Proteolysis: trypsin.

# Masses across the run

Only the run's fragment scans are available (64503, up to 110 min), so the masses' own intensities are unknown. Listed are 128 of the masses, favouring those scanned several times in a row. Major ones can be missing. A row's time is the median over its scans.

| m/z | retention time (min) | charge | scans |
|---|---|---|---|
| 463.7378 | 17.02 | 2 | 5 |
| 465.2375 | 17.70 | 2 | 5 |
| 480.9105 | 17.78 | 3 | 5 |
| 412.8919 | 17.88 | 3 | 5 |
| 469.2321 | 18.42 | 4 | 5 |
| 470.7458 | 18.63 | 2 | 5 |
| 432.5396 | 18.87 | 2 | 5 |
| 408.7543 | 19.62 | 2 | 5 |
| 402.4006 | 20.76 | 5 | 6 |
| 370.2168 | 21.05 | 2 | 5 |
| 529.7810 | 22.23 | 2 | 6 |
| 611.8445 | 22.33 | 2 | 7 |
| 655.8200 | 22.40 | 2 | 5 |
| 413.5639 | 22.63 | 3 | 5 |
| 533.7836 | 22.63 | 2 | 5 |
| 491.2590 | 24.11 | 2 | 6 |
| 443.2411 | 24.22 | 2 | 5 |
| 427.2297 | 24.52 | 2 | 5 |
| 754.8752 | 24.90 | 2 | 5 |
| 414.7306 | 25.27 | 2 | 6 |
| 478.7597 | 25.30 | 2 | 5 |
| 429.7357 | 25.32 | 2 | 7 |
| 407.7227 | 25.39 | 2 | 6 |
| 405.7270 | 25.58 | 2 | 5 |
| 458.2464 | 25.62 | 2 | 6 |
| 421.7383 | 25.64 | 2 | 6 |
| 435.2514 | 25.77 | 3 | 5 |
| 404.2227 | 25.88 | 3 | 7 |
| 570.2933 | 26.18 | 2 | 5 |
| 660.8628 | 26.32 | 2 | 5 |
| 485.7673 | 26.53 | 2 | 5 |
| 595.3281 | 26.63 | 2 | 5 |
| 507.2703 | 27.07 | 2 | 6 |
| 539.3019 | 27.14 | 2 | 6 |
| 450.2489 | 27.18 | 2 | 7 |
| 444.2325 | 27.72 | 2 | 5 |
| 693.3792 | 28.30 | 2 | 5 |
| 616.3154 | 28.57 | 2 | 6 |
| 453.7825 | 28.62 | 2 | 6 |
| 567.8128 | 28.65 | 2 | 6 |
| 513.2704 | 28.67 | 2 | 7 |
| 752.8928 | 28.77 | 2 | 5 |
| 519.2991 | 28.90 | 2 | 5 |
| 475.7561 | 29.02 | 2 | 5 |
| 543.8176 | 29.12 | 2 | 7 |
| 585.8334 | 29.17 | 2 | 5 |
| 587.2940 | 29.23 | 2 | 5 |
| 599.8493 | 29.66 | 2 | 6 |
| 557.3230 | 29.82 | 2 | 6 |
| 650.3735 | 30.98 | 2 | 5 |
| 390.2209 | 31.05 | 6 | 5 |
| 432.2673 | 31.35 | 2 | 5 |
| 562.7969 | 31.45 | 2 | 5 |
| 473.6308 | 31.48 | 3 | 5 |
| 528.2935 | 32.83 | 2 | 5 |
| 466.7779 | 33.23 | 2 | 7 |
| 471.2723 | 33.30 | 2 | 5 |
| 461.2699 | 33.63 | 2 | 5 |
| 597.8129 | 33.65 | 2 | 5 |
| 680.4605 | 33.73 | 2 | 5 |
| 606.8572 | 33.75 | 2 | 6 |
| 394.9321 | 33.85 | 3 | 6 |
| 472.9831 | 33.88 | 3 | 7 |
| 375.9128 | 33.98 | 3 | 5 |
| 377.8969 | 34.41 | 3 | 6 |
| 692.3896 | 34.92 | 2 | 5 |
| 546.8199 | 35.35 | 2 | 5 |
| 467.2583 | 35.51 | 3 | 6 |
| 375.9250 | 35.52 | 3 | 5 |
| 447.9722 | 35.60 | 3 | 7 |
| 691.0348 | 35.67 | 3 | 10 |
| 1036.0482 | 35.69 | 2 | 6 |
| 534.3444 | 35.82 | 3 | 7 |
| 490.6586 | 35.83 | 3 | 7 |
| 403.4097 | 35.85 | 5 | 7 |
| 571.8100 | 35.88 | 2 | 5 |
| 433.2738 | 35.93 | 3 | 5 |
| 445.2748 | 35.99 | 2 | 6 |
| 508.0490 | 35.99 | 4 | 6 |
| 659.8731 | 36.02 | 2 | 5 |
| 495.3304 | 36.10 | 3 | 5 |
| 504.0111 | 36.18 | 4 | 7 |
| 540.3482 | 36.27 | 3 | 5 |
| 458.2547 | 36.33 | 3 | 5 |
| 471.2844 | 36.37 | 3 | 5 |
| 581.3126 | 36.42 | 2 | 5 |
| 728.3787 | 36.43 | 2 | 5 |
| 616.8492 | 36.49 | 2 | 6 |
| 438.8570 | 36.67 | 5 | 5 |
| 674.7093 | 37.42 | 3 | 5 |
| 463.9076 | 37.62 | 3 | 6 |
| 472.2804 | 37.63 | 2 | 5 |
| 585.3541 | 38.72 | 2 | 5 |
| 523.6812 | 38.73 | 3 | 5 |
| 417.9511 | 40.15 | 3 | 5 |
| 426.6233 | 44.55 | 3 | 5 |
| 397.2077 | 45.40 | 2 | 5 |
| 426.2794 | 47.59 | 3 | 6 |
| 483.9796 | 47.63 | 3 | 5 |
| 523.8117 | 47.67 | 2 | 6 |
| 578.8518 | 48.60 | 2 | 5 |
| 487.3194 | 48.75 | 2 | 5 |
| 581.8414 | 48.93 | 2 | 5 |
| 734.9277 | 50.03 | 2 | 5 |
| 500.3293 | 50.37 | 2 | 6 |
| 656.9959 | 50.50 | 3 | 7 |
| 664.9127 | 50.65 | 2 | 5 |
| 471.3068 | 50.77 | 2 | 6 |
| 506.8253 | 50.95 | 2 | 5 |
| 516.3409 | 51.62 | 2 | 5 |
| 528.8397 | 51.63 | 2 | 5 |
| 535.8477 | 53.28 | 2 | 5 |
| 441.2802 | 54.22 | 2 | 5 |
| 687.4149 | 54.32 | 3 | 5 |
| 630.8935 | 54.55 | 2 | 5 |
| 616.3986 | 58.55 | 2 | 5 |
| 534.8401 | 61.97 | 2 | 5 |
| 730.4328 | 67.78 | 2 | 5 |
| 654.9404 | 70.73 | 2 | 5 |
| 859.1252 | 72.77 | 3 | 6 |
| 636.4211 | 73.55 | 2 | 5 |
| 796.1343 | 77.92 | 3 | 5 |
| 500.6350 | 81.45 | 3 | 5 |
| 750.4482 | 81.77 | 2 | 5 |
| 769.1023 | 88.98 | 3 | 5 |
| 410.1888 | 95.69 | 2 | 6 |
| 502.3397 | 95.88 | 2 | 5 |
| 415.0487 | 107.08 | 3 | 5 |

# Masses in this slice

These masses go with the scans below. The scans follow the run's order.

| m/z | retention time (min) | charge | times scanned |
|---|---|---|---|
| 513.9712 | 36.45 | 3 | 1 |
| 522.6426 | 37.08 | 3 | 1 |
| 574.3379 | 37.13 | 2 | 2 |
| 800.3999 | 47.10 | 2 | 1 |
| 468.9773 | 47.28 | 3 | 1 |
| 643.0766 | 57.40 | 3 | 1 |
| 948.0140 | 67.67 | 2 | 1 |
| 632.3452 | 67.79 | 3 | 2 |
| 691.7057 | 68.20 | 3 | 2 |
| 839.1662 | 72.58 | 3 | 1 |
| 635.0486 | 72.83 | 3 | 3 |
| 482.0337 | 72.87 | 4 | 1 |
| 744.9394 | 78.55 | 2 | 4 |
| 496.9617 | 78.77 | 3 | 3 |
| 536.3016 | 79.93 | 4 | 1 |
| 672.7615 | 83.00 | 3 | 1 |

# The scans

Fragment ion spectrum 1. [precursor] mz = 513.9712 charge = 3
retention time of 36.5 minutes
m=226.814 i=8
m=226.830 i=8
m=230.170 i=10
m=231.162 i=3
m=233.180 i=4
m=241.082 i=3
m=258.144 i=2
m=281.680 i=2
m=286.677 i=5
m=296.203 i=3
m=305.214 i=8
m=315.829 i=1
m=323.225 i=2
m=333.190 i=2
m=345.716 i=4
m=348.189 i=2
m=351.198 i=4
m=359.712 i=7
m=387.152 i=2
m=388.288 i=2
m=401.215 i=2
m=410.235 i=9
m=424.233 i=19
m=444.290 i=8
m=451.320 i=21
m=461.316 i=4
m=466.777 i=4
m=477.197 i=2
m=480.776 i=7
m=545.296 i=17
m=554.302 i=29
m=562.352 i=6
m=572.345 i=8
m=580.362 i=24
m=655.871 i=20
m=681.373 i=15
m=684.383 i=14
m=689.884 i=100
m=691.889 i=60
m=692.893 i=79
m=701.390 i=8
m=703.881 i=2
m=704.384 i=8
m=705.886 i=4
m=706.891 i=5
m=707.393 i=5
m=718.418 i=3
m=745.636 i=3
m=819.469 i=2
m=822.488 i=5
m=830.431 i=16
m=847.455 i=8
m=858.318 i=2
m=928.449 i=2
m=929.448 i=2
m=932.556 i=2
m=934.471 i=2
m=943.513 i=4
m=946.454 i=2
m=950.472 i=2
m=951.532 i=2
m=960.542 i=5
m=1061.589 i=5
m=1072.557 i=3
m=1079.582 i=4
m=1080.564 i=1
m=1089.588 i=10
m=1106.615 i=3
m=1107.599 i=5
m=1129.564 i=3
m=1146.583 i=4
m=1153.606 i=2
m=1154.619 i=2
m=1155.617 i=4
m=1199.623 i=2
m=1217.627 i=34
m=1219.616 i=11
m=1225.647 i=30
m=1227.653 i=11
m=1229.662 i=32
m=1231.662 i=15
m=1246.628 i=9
Identified fragments: 451.320 y1+ +K(tmtpro), 580.362 y2+ +E, 822.488 y4+ +EI, 951.532 y5+ +E, 1079.582 y6+ +Q, 461.316 b1+ +(tmtpro)-R, 231.162 b1++, 718.418 b3+ +QE, 359.712 b3++, 847.455 b4+ +E, 424.233 b4++, 960.542 b5+ +I, 480.776 b5++, 1089.588 b6+ +E, 545.296 b6++, 562.352 y2-H2O+, 281.680 y2-H2O++, 1061.589 y6-H2O+, 572.345 b2-NH3+, 286.677 b2-NH3++, 701.390 b3-NH3+, 351.198 b3-NH3++, 830.431 b4-NH3+, 943.513 b5-NH3+, 1072.557 b6-NH3+, 819.469 a4+, 387.152 int(QEE), 305.214 intact tag
Putative IDs: {"(tmtpro)-RQEEIEK(tmtpro)": "very strong, 99%"}

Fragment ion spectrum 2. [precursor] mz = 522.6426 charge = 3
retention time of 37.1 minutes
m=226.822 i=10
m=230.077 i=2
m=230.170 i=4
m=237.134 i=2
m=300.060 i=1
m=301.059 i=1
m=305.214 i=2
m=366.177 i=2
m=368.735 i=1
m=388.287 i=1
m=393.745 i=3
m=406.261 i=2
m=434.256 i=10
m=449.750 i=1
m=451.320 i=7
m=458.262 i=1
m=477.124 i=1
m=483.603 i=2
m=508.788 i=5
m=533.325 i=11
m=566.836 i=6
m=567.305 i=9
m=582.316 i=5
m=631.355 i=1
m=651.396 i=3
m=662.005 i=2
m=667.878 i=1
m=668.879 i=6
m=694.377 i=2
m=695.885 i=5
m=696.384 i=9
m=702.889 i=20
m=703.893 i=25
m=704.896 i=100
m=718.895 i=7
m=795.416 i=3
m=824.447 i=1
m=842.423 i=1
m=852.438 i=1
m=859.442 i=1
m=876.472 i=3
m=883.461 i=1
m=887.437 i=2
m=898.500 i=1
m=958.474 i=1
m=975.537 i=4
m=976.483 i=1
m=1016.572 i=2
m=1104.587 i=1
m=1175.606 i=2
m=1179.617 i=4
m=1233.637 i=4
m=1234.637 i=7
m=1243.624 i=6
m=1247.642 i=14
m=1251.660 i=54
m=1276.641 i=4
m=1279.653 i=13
Identified fragments: 451.320 y1+ +K(tmtpro), 651.396 y3+ +EA, 566.836 y7++, 434.256 b1+ +(tmtpro)-E, 533.325 b2+ +V, 393.745 b4++ +PR, 458.262 b5++ +E, 1016.572 y6-NH3+, 508.788 y6-NH3++, 898.500 b5-NH3+, 449.750 b5-NH3++, 406.261 a1+, 305.214 intact tag
Putative IDs: {"(tmtpro)-EVPREEAK(tmtpro)": "strong, 90%"}

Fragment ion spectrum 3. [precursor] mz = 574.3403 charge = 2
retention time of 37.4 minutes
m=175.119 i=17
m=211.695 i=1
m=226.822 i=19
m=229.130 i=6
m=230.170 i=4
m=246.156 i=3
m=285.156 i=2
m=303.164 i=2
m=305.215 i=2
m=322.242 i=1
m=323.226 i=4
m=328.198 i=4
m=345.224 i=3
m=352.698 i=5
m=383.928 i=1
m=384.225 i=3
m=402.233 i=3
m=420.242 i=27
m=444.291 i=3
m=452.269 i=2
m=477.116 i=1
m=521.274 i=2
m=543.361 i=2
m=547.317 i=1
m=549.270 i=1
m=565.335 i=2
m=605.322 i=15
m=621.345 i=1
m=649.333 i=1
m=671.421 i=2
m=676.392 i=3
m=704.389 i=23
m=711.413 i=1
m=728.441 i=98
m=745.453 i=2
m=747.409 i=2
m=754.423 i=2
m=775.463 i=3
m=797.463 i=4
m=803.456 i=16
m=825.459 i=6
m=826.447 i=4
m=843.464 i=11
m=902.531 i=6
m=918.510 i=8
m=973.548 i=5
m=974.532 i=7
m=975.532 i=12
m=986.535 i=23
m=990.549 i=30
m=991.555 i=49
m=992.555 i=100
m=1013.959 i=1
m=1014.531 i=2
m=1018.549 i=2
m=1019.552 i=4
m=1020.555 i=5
Identified fragments: 175.119 y1+ +R, 246.156 y2+ +A, 345.224 y3+ +V, 444.291 y4+ +V, 543.361 y5+ +V, 671.421 y6+ +Q, 728.441 y7+ +G, 420.242 b1+ +(tmtpro)-N(deam), 605.322 b3+ +GQ, 704.389 b4+ +V, 803.456 b5+ +V, 902.531 b6+ +V, 229.130 y2-NH3+, 328.198 y3-NH3+, 711.413 y7-NH3+, 676.392 a4+, 775.463 a5+, 565.335 parent-H2O++, 285.156 int(GQV), 384.225 int(GQVV), 305.215 intact tag
Putative IDs: {"(tmtpro)-N(deam)GQVVVAR": "very strong, 99%"}

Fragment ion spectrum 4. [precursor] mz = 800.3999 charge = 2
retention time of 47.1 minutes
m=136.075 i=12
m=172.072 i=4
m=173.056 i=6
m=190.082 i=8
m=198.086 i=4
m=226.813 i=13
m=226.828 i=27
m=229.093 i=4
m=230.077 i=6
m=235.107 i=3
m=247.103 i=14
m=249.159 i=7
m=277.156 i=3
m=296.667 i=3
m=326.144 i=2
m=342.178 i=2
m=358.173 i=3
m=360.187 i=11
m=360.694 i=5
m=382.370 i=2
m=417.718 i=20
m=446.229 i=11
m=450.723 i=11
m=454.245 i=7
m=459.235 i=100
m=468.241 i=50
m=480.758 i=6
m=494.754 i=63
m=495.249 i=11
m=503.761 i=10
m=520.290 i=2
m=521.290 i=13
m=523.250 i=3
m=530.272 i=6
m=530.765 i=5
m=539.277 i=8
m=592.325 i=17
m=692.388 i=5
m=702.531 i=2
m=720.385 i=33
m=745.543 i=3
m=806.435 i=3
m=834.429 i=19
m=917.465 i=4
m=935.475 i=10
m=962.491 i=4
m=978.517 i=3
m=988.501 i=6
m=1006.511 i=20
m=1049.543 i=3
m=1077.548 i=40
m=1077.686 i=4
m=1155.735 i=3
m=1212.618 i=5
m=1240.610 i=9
Identified fragments: 190.082 y2+ +NG, 247.103 y3+ +G, 360.187 y4+ +I, 523.250 y5+ +Y, 521.290 b2+ +(tmtpro)-TD, 592.325 b3+ +A, 720.385 b4+ +Q, 834.429 b5+ +N, 935.475 b6+ +T, 1006.511 b7+ +A, 1077.548 b8+ +A, 1240.610 b9+ +Y, 172.072 y2-H2O+, 173.056 y2-NH3+, 229.093 y3-H2O+, 230.077 y3-NH3+, 342.178 y4-H2O+, 917.465 b6-H2O+, 988.501 b7-H2O+, 692.388 a4+, 806.435 a5+, 978.517 a7+, 1212.618 a9+, 358.173 int(NTAA), 136.075 immonium Y
Putative IDs: {"(tmtpro)-TDAQNTAAYIGNG": "very strong, 99%"}

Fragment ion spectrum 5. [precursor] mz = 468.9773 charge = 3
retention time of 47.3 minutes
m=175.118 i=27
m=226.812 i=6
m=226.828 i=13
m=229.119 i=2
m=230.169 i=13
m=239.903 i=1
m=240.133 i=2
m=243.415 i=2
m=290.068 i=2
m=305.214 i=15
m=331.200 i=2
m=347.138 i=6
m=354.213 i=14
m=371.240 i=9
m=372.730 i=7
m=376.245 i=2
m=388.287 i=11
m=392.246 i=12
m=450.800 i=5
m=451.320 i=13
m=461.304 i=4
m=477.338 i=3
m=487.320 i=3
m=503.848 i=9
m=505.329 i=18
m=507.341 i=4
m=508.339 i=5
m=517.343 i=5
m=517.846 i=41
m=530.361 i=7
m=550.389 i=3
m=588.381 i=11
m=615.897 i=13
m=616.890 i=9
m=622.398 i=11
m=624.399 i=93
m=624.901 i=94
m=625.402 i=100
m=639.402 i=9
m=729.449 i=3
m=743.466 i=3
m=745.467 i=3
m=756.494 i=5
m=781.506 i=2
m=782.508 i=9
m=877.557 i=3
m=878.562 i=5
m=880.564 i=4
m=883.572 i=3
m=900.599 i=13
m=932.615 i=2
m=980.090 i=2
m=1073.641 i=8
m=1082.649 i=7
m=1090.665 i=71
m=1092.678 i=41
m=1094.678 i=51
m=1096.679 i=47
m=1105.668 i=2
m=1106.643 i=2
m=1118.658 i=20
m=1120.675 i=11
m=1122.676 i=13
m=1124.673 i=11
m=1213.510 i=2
Identified fragments: 175.118 y1+ +R, 371.240 y3+ +PV, 900.599 y5+ +PK(tmtpro), 450.800 y5++, 507.341 y6++ +L, 392.246 b1+ +(tmtpro)-S, 505.329 b2+ +L, 517.846 b4++ +PK(tmtpro), 354.213 y3-NH3+, 883.572 y5-NH3+, 487.320 b2-H2O+, 477.338 a2+, 305.214 intact tag
Putative IDs: {"(tmtpro)-SLPK(tmtpro)PVR": "strong, 85%"}

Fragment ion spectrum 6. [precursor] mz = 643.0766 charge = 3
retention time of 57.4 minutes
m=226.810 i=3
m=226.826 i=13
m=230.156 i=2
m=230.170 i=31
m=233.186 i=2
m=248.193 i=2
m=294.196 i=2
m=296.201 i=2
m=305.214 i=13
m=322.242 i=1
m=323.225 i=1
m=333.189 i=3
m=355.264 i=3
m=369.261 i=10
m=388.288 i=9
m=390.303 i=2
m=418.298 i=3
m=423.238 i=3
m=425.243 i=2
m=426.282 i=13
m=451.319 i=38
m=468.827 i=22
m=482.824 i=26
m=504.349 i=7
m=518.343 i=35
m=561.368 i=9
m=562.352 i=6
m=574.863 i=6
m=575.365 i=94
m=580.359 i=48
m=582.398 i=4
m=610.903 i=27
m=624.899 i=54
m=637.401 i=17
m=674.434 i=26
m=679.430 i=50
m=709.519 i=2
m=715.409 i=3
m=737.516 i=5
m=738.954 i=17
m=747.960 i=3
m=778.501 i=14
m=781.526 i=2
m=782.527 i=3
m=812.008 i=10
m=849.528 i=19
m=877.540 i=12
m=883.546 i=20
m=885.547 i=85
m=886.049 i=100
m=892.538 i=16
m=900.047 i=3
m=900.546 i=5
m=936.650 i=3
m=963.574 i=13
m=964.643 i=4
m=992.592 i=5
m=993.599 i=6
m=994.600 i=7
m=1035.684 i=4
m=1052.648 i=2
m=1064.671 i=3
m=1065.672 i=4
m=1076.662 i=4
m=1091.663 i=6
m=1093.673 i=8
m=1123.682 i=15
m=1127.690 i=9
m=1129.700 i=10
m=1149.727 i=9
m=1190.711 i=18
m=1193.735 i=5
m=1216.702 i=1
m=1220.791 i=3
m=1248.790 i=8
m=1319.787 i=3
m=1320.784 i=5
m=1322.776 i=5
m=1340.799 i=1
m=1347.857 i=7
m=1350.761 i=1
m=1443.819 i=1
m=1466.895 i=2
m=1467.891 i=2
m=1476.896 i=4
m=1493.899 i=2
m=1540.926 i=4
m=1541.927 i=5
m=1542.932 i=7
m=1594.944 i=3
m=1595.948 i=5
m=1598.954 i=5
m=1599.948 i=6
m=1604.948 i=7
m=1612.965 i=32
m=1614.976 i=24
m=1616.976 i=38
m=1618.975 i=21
Identified fragments: 451.319 y1+ +K(tmtpro), 580.359 y2+ +E, 679.430 y3+ +V, 778.501 y4+ +V, 892.538 y5+ +N, 963.574 y6+ +A, 1076.662 y7+ +L, 1190.711 y9+ +GG, 737.516 b1+ +(tmtpro)-K(tmtpro), 369.261 b1++, 426.282 b3++ +GG, 964.643 b4+ +L, 482.824 b4++, 1035.684 b5+ +A, 518.343 b5++, 1149.727 b6+ +N, 575.365 b6++, 1248.790 b7+ +V, 624.899 b7++, 1347.857 b8+ +V, 674.434 b8++, 1476.896 b9+ +E, 738.954 b9++, 562.352 y2-H2O+, 709.519 a1+, 936.650 a4+, 1220.791 a7+, 637.401 parent-NH3+++, 305.214 intact tag
Putative IDs: {"(tmtpro)-K(tmtpro)GGLANVVEK(tmtpro)": "very strong, 99%"}

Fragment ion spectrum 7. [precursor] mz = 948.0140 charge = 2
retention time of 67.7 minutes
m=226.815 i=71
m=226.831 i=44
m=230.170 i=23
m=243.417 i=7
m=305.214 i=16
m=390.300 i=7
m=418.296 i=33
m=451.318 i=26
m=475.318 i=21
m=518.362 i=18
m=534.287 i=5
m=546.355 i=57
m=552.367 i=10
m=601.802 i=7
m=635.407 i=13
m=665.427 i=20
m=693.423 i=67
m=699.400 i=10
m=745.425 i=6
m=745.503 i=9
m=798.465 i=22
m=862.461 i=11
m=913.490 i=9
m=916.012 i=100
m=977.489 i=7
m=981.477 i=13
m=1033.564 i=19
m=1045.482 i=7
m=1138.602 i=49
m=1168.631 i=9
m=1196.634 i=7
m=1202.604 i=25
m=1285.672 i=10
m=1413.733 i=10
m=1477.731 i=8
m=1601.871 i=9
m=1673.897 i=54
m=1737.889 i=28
Identified fragments: 451.318 y1+ +K(tmtpro), 552.367 y2+ +T, 699.400 y3+ +M(ox), 862.461 y4+ +Y, 977.489 y5+ +D, 1202.604 y7+ +PQ, 601.802 y7++, 1477.731 y10+ +GAF, 418.296 b1+ +(tmtpro)-L, 475.318 b2+ +G, 546.355 b3+ +A, 693.423 b4+ +F, 1033.564 b7+ +PQD, 1196.634 b8+ +Y, 798.465 y4-CH4SO+, 913.490 y5-CH4SO+, 1138.602 y7-CH4SO+, 1285.672 y8-CH4SO+, 1413.733 y10-CH4SO+, 390.300 a1+, 518.362 a3+, 665.427 a4+, 1168.631 a8+, 916.012 parent-CH4SO++, 305.214 intact tag
Putative IDs: {"(tmtpro)-LGAFPQDYM(ox)TK(tmtpro)": "very strong, 99%"}

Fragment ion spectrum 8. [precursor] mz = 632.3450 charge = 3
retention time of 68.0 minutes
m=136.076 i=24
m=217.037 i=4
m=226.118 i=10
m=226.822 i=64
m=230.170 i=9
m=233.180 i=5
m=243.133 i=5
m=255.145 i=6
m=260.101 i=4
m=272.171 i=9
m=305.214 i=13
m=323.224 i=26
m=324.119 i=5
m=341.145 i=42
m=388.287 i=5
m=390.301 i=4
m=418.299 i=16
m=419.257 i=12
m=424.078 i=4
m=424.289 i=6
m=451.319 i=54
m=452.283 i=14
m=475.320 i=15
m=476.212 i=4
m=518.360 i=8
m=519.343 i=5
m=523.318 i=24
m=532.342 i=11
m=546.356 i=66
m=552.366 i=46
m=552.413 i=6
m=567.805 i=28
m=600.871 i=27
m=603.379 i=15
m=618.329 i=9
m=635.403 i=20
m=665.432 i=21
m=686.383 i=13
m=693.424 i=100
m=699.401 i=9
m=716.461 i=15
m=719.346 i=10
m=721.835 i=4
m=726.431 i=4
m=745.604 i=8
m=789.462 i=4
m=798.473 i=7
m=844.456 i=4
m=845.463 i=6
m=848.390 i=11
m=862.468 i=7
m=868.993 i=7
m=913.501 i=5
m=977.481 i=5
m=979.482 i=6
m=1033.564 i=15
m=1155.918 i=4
Same neutral mass as scan 7, in a different charge state and at about the same time. The peaks in common include that scan's b2+, b3+, b4+, b7+, y1+, y2+, y3+ and y4+.
Identified fragments: 451.319 y1+ +K(tmtpro), 552.366 y2+ +T, 699.401 y3+ +M(ox), 862.468 y4+ +Y, 418.299 b1+ +(tmtpro)-L, 475.320 b2+ +G, 546.356 b3+ +A, 693.424 b4+ +F, 1033.564 b7+ +PQD, 635.403 y3-CH4SO+, 844.456 y4-H2O+, 390.301 a1+, 518.360 a3+, 665.432 a4+, 226.118 int(PQ), 341.145 int(PQD), 136.076 immonium Y, 305.214 intact tag
Putative IDs: {"(tmtpro)-LGAFPQDYM(ox)TK(tmtpro)": "very strong, 99%"}

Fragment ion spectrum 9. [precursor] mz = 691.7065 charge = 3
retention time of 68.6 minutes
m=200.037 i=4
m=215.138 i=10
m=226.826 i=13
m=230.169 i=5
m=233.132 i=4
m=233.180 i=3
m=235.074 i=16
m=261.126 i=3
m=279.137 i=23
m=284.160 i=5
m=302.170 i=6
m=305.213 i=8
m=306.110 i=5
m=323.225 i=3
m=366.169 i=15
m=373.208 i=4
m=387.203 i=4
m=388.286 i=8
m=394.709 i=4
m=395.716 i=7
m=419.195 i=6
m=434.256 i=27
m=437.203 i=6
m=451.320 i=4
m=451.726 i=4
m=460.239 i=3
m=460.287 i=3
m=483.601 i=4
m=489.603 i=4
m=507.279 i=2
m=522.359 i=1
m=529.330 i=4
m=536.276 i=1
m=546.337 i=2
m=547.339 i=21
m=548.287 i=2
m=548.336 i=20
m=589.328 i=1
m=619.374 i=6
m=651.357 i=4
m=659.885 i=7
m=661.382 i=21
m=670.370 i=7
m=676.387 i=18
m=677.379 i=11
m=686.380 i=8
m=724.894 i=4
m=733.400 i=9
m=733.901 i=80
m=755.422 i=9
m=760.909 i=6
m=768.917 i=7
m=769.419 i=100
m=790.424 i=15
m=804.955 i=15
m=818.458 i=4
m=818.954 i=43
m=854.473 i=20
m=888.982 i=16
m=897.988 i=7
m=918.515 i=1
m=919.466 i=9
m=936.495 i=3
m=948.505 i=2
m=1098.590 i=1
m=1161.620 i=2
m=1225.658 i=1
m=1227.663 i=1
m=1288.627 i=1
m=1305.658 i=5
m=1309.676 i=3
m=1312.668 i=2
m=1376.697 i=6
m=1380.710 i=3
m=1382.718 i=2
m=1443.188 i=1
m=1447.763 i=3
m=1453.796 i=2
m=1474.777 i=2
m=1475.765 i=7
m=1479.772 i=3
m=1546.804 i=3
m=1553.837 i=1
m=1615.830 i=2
Identified fragments: 279.137 y2+ +M(ox)L, 366.169 y3+ +S, 437.203 y4+ +A, 536.276 y5+ +V, 434.256 b1+ +(tmtpro)-E, 547.339 b2+ +L, 661.382 b3+ +N, 790.424 b4+ +E, 919.466 b5+ +E, 676.387 b6++ +K(tmtpro), 733.901 b7++ +D, 769.419 b8++ +A, 818.954 b9++ +V, 854.473 b10++ +A, 897.988 b11++ +S, 215.138 y2-CH4SO+, 261.126 y2-H2O+, 302.170 y3-CH4SO+, 373.208 y4-CH4SO+, 419.195 y4-H2O+, 529.330 b2-H2O+, 724.894 b7-H2O++, 760.909 b8-NH3++, 888.982 b11-H2O++, 670.370 parent-CH4SO+++, 235.074 int(SM(ox)), 306.110 int(ASM(ox)), 548.336 int(K(tmtpro)D), 619.374 int(K(tmtpro)DA), 677.379 int(EK(tmtpro)D), 305.213 intact tag
Putative IDs: {"(tmtpro)-ELNEEK(tmtpro)DAVASM(ox)L": "very strong, 99%"}

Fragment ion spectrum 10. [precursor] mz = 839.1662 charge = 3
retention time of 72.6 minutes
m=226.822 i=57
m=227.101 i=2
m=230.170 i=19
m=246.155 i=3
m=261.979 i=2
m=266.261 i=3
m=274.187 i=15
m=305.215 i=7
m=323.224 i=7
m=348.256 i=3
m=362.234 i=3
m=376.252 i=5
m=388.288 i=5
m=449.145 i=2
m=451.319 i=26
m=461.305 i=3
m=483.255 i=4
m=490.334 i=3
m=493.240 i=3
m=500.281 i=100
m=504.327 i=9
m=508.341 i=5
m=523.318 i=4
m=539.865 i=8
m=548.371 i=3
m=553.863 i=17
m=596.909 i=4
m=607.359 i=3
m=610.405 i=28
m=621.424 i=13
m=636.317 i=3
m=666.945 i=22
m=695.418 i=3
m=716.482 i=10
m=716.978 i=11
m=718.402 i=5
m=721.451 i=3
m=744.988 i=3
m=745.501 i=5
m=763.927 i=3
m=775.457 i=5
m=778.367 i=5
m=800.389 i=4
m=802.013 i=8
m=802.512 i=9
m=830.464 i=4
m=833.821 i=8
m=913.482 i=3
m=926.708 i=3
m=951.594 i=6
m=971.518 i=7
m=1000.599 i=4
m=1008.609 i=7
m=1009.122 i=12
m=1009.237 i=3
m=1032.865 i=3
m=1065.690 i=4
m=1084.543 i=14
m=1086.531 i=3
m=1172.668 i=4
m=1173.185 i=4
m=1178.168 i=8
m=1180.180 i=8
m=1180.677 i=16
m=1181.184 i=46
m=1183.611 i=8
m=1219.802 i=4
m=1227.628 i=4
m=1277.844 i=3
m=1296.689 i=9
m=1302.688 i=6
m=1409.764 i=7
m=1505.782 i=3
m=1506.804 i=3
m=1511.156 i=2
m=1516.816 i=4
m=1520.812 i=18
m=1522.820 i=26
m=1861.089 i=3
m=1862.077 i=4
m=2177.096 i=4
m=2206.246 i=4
Identified fragments: 274.187 y2+ +VR, 500.281 y4+ +PE, 800.389 y7+ +GQD, 913.482 y8+ +L, 1084.543 y10+ +GN, 1183.611 y11+ +V, 1296.689 y12+ +L, 1409.764 y13+ +I, 362.234 b1+ +(tmtpro)-G, 461.305 b2+ +V, 504.327 b4++ +NK(tmtpro), 553.863 b5++ +V, 1219.802 b6+ +I, 610.405 b6++, 666.945 b7++ +L, 716.482 b8++ +V, 744.988 b9++ +G, 802.013 b10++ +N, 1008.609 b14++, 483.255 y4-NH3+, 305.215 intact tag, 716.978 b8++ 13C, 802.512 b10++ 13C
Putative IDs: {"(tmtpro)-GVNK(tmtpro)VILVGNLGQDPEVR": "very strong, 99%"}

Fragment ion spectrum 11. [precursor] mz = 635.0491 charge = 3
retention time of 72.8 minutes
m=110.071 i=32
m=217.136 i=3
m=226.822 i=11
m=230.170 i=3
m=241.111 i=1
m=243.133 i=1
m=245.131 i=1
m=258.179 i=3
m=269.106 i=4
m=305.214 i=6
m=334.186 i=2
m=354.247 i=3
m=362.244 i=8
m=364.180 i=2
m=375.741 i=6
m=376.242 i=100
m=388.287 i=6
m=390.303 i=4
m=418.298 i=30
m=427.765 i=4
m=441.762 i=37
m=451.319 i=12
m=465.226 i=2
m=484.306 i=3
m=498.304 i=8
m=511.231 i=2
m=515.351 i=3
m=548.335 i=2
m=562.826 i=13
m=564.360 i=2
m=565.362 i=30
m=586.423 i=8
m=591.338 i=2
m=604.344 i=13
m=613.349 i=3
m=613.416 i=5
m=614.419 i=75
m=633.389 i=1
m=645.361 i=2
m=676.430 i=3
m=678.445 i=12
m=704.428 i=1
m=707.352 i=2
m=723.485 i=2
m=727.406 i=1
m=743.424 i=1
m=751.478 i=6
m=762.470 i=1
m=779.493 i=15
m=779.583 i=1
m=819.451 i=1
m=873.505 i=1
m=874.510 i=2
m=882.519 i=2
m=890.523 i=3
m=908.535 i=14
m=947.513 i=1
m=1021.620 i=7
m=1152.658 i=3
Identified fragments: 451.319 y1+ +K(tmtpro), 565.362 y2+ +N, 678.445 y3+ +I, 779.493 y4+ +T, 908.535 y5+ +E, 1021.620 y6+ +I, 1152.658 y7+ +M, 645.361 y8++ +H, 743.424 y10++ +PV, 418.298 b1+ +(tmtpro)-I, 515.351 b2+ +P, 614.419 b3+ +V, 751.478 b4+ +H, 376.242 b4++, 882.519 b5+ +M, 441.762 b5++, 498.304 b6++ +I, 562.826 b7++ +E, 613.349 b8++ +T, 548.335 y2-NH3+, 762.470 y4-NH3+, 890.523 y5-H2O+, 604.344 b8-H2O++, 390.303 a1+, 586.423 a3+, 723.485 a4+, 217.136 int(MI-CO), 241.111 int(HM-CO), 243.133 int(IE), 245.131 int(MI), 269.106 int(HM), 334.186 int(PVH), 465.226 int(PVHM), 511.231 int(HMIE), 707.352 int(PVHMIE), 110.071 immonium H, 305.214 intact tag
Putative IDs: {"(tmtpro)-IPVHMIETINK(tmtpro)": "very strong, 99%"}

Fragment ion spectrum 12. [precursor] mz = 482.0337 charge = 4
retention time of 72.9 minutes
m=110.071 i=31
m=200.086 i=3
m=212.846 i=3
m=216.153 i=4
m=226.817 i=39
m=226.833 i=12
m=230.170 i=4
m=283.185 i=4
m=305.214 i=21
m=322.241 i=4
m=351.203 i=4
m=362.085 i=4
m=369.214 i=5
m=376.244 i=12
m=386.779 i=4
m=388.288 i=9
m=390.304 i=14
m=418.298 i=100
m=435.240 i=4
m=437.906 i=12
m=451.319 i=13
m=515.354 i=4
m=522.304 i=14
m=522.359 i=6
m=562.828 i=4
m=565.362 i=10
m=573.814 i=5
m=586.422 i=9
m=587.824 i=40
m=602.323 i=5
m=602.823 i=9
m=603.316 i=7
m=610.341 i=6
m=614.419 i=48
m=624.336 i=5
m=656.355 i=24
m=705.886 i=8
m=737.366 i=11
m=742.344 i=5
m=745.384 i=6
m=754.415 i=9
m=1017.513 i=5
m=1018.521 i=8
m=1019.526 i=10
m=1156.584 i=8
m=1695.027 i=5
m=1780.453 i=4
Against scan 11, the neutral mass is about 21.98 Da heavier. Shared peaks include scan 11's b1+, b2+, b3+, b4++, y1+ and y2+. Moved by the same mass, divided by the ion's charge: scan 11's b7++ to 573.814, b8++ to 624.336, y8++ to 656.355, y10++ to 754.415.
Identified fragments: 451.319 y1+ +K(tmtpro), 565.362 y2+ +N, 283.185 y2++, 522.304 y6++, 587.824 y7++ +M, 656.355 y8++ +H, 437.906 y8+++, 705.886 y9++ +V, 754.415 y10++ +P, 418.298 b1+ +(tmtpro)-I, 515.354 b2+ +P, 614.419 b3+ +V, 376.244 b4++ +H, 573.814 b7++ +MIE(na), 624.336 b8++ +T, 390.304 a1+, 586.422 a3+, 110.071 immonium H, 305.214 intact tag
Putative IDs: {"(tmtpro)-IPVHMIETINK(tmtpro) plus a sodium ion in place of a proton (+21.982 Da), site not determined": "strong, 90%"}

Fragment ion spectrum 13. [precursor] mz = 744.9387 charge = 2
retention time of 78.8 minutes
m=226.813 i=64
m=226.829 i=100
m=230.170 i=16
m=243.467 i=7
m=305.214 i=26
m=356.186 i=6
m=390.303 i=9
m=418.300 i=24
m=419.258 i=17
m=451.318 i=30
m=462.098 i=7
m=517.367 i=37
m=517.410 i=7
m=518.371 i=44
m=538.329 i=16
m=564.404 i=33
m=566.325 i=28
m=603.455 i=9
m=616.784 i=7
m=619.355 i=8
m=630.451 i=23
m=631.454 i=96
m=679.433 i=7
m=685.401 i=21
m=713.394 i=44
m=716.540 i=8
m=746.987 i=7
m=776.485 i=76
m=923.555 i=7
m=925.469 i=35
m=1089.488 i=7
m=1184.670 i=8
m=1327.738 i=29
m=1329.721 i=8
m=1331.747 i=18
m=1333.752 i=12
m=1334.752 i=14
Identified fragments: 451.318 y1+ +K(tmtpro), 564.404 y2+ +I, 679.433 y3+ +D, 776.485 y4+ +P, 923.555 y5+ +F, 419.258 b1+ +(tmtpro)-N, 566.325 b2+ +F, 713.394 b3+ +F, 925.469 b5+ +PD, 538.329 a2+, 685.401 a3+, 305.214 intact tag
Putative IDs: {"(tmtpro)-NFFPDIK(tmtpro)": "very strong, 99%"}

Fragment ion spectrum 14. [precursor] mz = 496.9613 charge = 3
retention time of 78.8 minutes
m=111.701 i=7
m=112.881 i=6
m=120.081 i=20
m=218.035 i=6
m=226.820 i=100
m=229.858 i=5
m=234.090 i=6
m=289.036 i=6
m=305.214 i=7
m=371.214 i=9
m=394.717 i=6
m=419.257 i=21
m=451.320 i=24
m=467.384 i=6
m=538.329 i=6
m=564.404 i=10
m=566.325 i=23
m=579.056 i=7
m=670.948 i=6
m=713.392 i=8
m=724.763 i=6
Same neutral mass as scan 13, at another charge and at about the same time. Recurring here: that scan's b1+, b2+, b3+, y1+ and y2+.
Identified fragments: 451.320 y1+ +K(tmtpro), 564.404 y2+ +I, 419.257 b1+ +(tmtpro)-N, 566.325 b2+ +F, 713.392 b3+ +F, 538.329 a2+, 120.081 immonium F, 305.214 intact tag
Putative IDs: {"(tmtpro)-NFFPDIK(tmtpro)": "very strong, 98%"}

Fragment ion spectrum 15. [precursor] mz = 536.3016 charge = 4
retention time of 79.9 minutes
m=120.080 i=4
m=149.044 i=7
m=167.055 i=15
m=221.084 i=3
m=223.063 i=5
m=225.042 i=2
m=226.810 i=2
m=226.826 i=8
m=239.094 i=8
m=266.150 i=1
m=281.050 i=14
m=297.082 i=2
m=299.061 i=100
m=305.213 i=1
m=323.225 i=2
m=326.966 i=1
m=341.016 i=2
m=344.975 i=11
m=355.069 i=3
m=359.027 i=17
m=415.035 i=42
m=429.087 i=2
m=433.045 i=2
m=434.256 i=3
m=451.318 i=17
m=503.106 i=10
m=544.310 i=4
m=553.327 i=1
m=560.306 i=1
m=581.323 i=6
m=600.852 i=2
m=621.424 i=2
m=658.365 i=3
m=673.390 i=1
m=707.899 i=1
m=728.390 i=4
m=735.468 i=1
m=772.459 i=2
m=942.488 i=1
Identified fragments: 451.318 y1+ +K(tmtpro), 735.468 y4+ +VAN, 707.899 y9++, 434.256 b1+ +(tmtpro)-E, 581.323 b2+ +F, 728.390 b3+ +F, 553.327 a2+, 120.080 immonium F, 305.213 intact tag
Putative IDs: {"(tmtpro)-EFFQQLYFVANK(tmtpro)": "moderate, 65%"}

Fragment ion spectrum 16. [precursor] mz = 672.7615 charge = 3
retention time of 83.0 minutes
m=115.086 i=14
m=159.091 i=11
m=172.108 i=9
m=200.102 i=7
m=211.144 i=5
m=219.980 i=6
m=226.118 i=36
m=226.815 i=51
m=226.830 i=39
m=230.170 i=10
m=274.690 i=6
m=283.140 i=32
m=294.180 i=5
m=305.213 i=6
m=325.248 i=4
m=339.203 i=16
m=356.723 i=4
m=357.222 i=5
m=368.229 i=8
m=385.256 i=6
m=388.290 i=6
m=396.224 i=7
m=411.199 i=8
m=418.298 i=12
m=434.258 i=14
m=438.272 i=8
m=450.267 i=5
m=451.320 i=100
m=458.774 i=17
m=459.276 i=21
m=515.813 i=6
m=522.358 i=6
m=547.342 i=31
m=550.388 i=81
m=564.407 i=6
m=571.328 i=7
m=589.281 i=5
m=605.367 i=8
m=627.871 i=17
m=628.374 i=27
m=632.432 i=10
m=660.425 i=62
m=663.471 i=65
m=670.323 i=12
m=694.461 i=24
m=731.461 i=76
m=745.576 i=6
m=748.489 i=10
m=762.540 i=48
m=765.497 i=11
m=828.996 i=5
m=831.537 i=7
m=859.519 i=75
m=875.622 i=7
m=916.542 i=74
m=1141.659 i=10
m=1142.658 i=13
Identified fragments: 451.320 y1+ +K(tmtpro), 550.388 y2+ +V, 663.471 y3+ +L, 762.540 y4+ +V, 875.622 y5+ +I, 434.258 b1+ +(tmtpro)-E, 547.342 b2+ +L, 660.425 b3+ +I, 731.461 b4+ +A, 859.519 b5+ +Q, 916.542 b6+ +G, 1141.659 b8+ +PQ, 632.432 a3+, 172.108 int(AQ-CO), 200.102 int(AQ), 226.118 int(PQ), 283.140 int(QGP), 339.203 int(PQI), 396.224 int(GPQI), 411.199 int(QGPQ), 438.272 int(PQIV), 305.213 intact tag, 1142.658 b8+ 13C
Putative IDs: {"(tmtpro)-ELIAQGPQIVLVK(tmtpro)": "very strong, 99%"}

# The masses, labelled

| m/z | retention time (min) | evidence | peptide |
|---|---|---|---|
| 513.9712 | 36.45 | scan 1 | (tmtpro)-RQEEIEK(tmtpro) |
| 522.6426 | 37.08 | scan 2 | (tmtpro)-EVPREEAK(tmtpro) |
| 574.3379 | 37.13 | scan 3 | (tmtpro)-N(deam)GQVVVAR |
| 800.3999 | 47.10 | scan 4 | (tmtpro)-TDAQNTAAYIGNG |
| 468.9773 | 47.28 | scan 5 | (tmtpro)-SLPK(tmtpro)PVR |
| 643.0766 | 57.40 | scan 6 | (tmtpro)-K(tmtpro)GGLANVVEK(tmtpro) |
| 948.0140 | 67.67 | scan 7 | (tmtpro)-LGAFPQDYM(ox)TK(tmtpro) |
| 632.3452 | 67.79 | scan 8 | (tmtpro)-LGAFPQDYM(ox)TK(tmtpro) |
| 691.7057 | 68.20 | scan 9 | (tmtpro)-ELNEEK(tmtpro)DAVASM(ox)L |
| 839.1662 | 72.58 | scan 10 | (tmtpro)-GVNK(tmtpro)VILVGNLGQDPEVR |
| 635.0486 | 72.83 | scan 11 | (tmtpro)-IPVHMIETINK(tmtpro) |
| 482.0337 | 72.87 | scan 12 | (tmtpro)-IPVHMIETINK(tmtpro) plus a sodium ion in place of a proton (+21.982 Da), site not determined |
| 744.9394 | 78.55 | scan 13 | (tmtpro)-NFFPDIK(tmtpro) |
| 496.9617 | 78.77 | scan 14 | (tmtpro)-NFFPDIK(tmtpro) |
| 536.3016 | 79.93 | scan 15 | (tmtpro)-EFFQQLYFVANK(tmtpro) (uncertain) |
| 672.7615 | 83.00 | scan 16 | (tmtpro)-ELIAQGPQIVLVK(tmtpro) |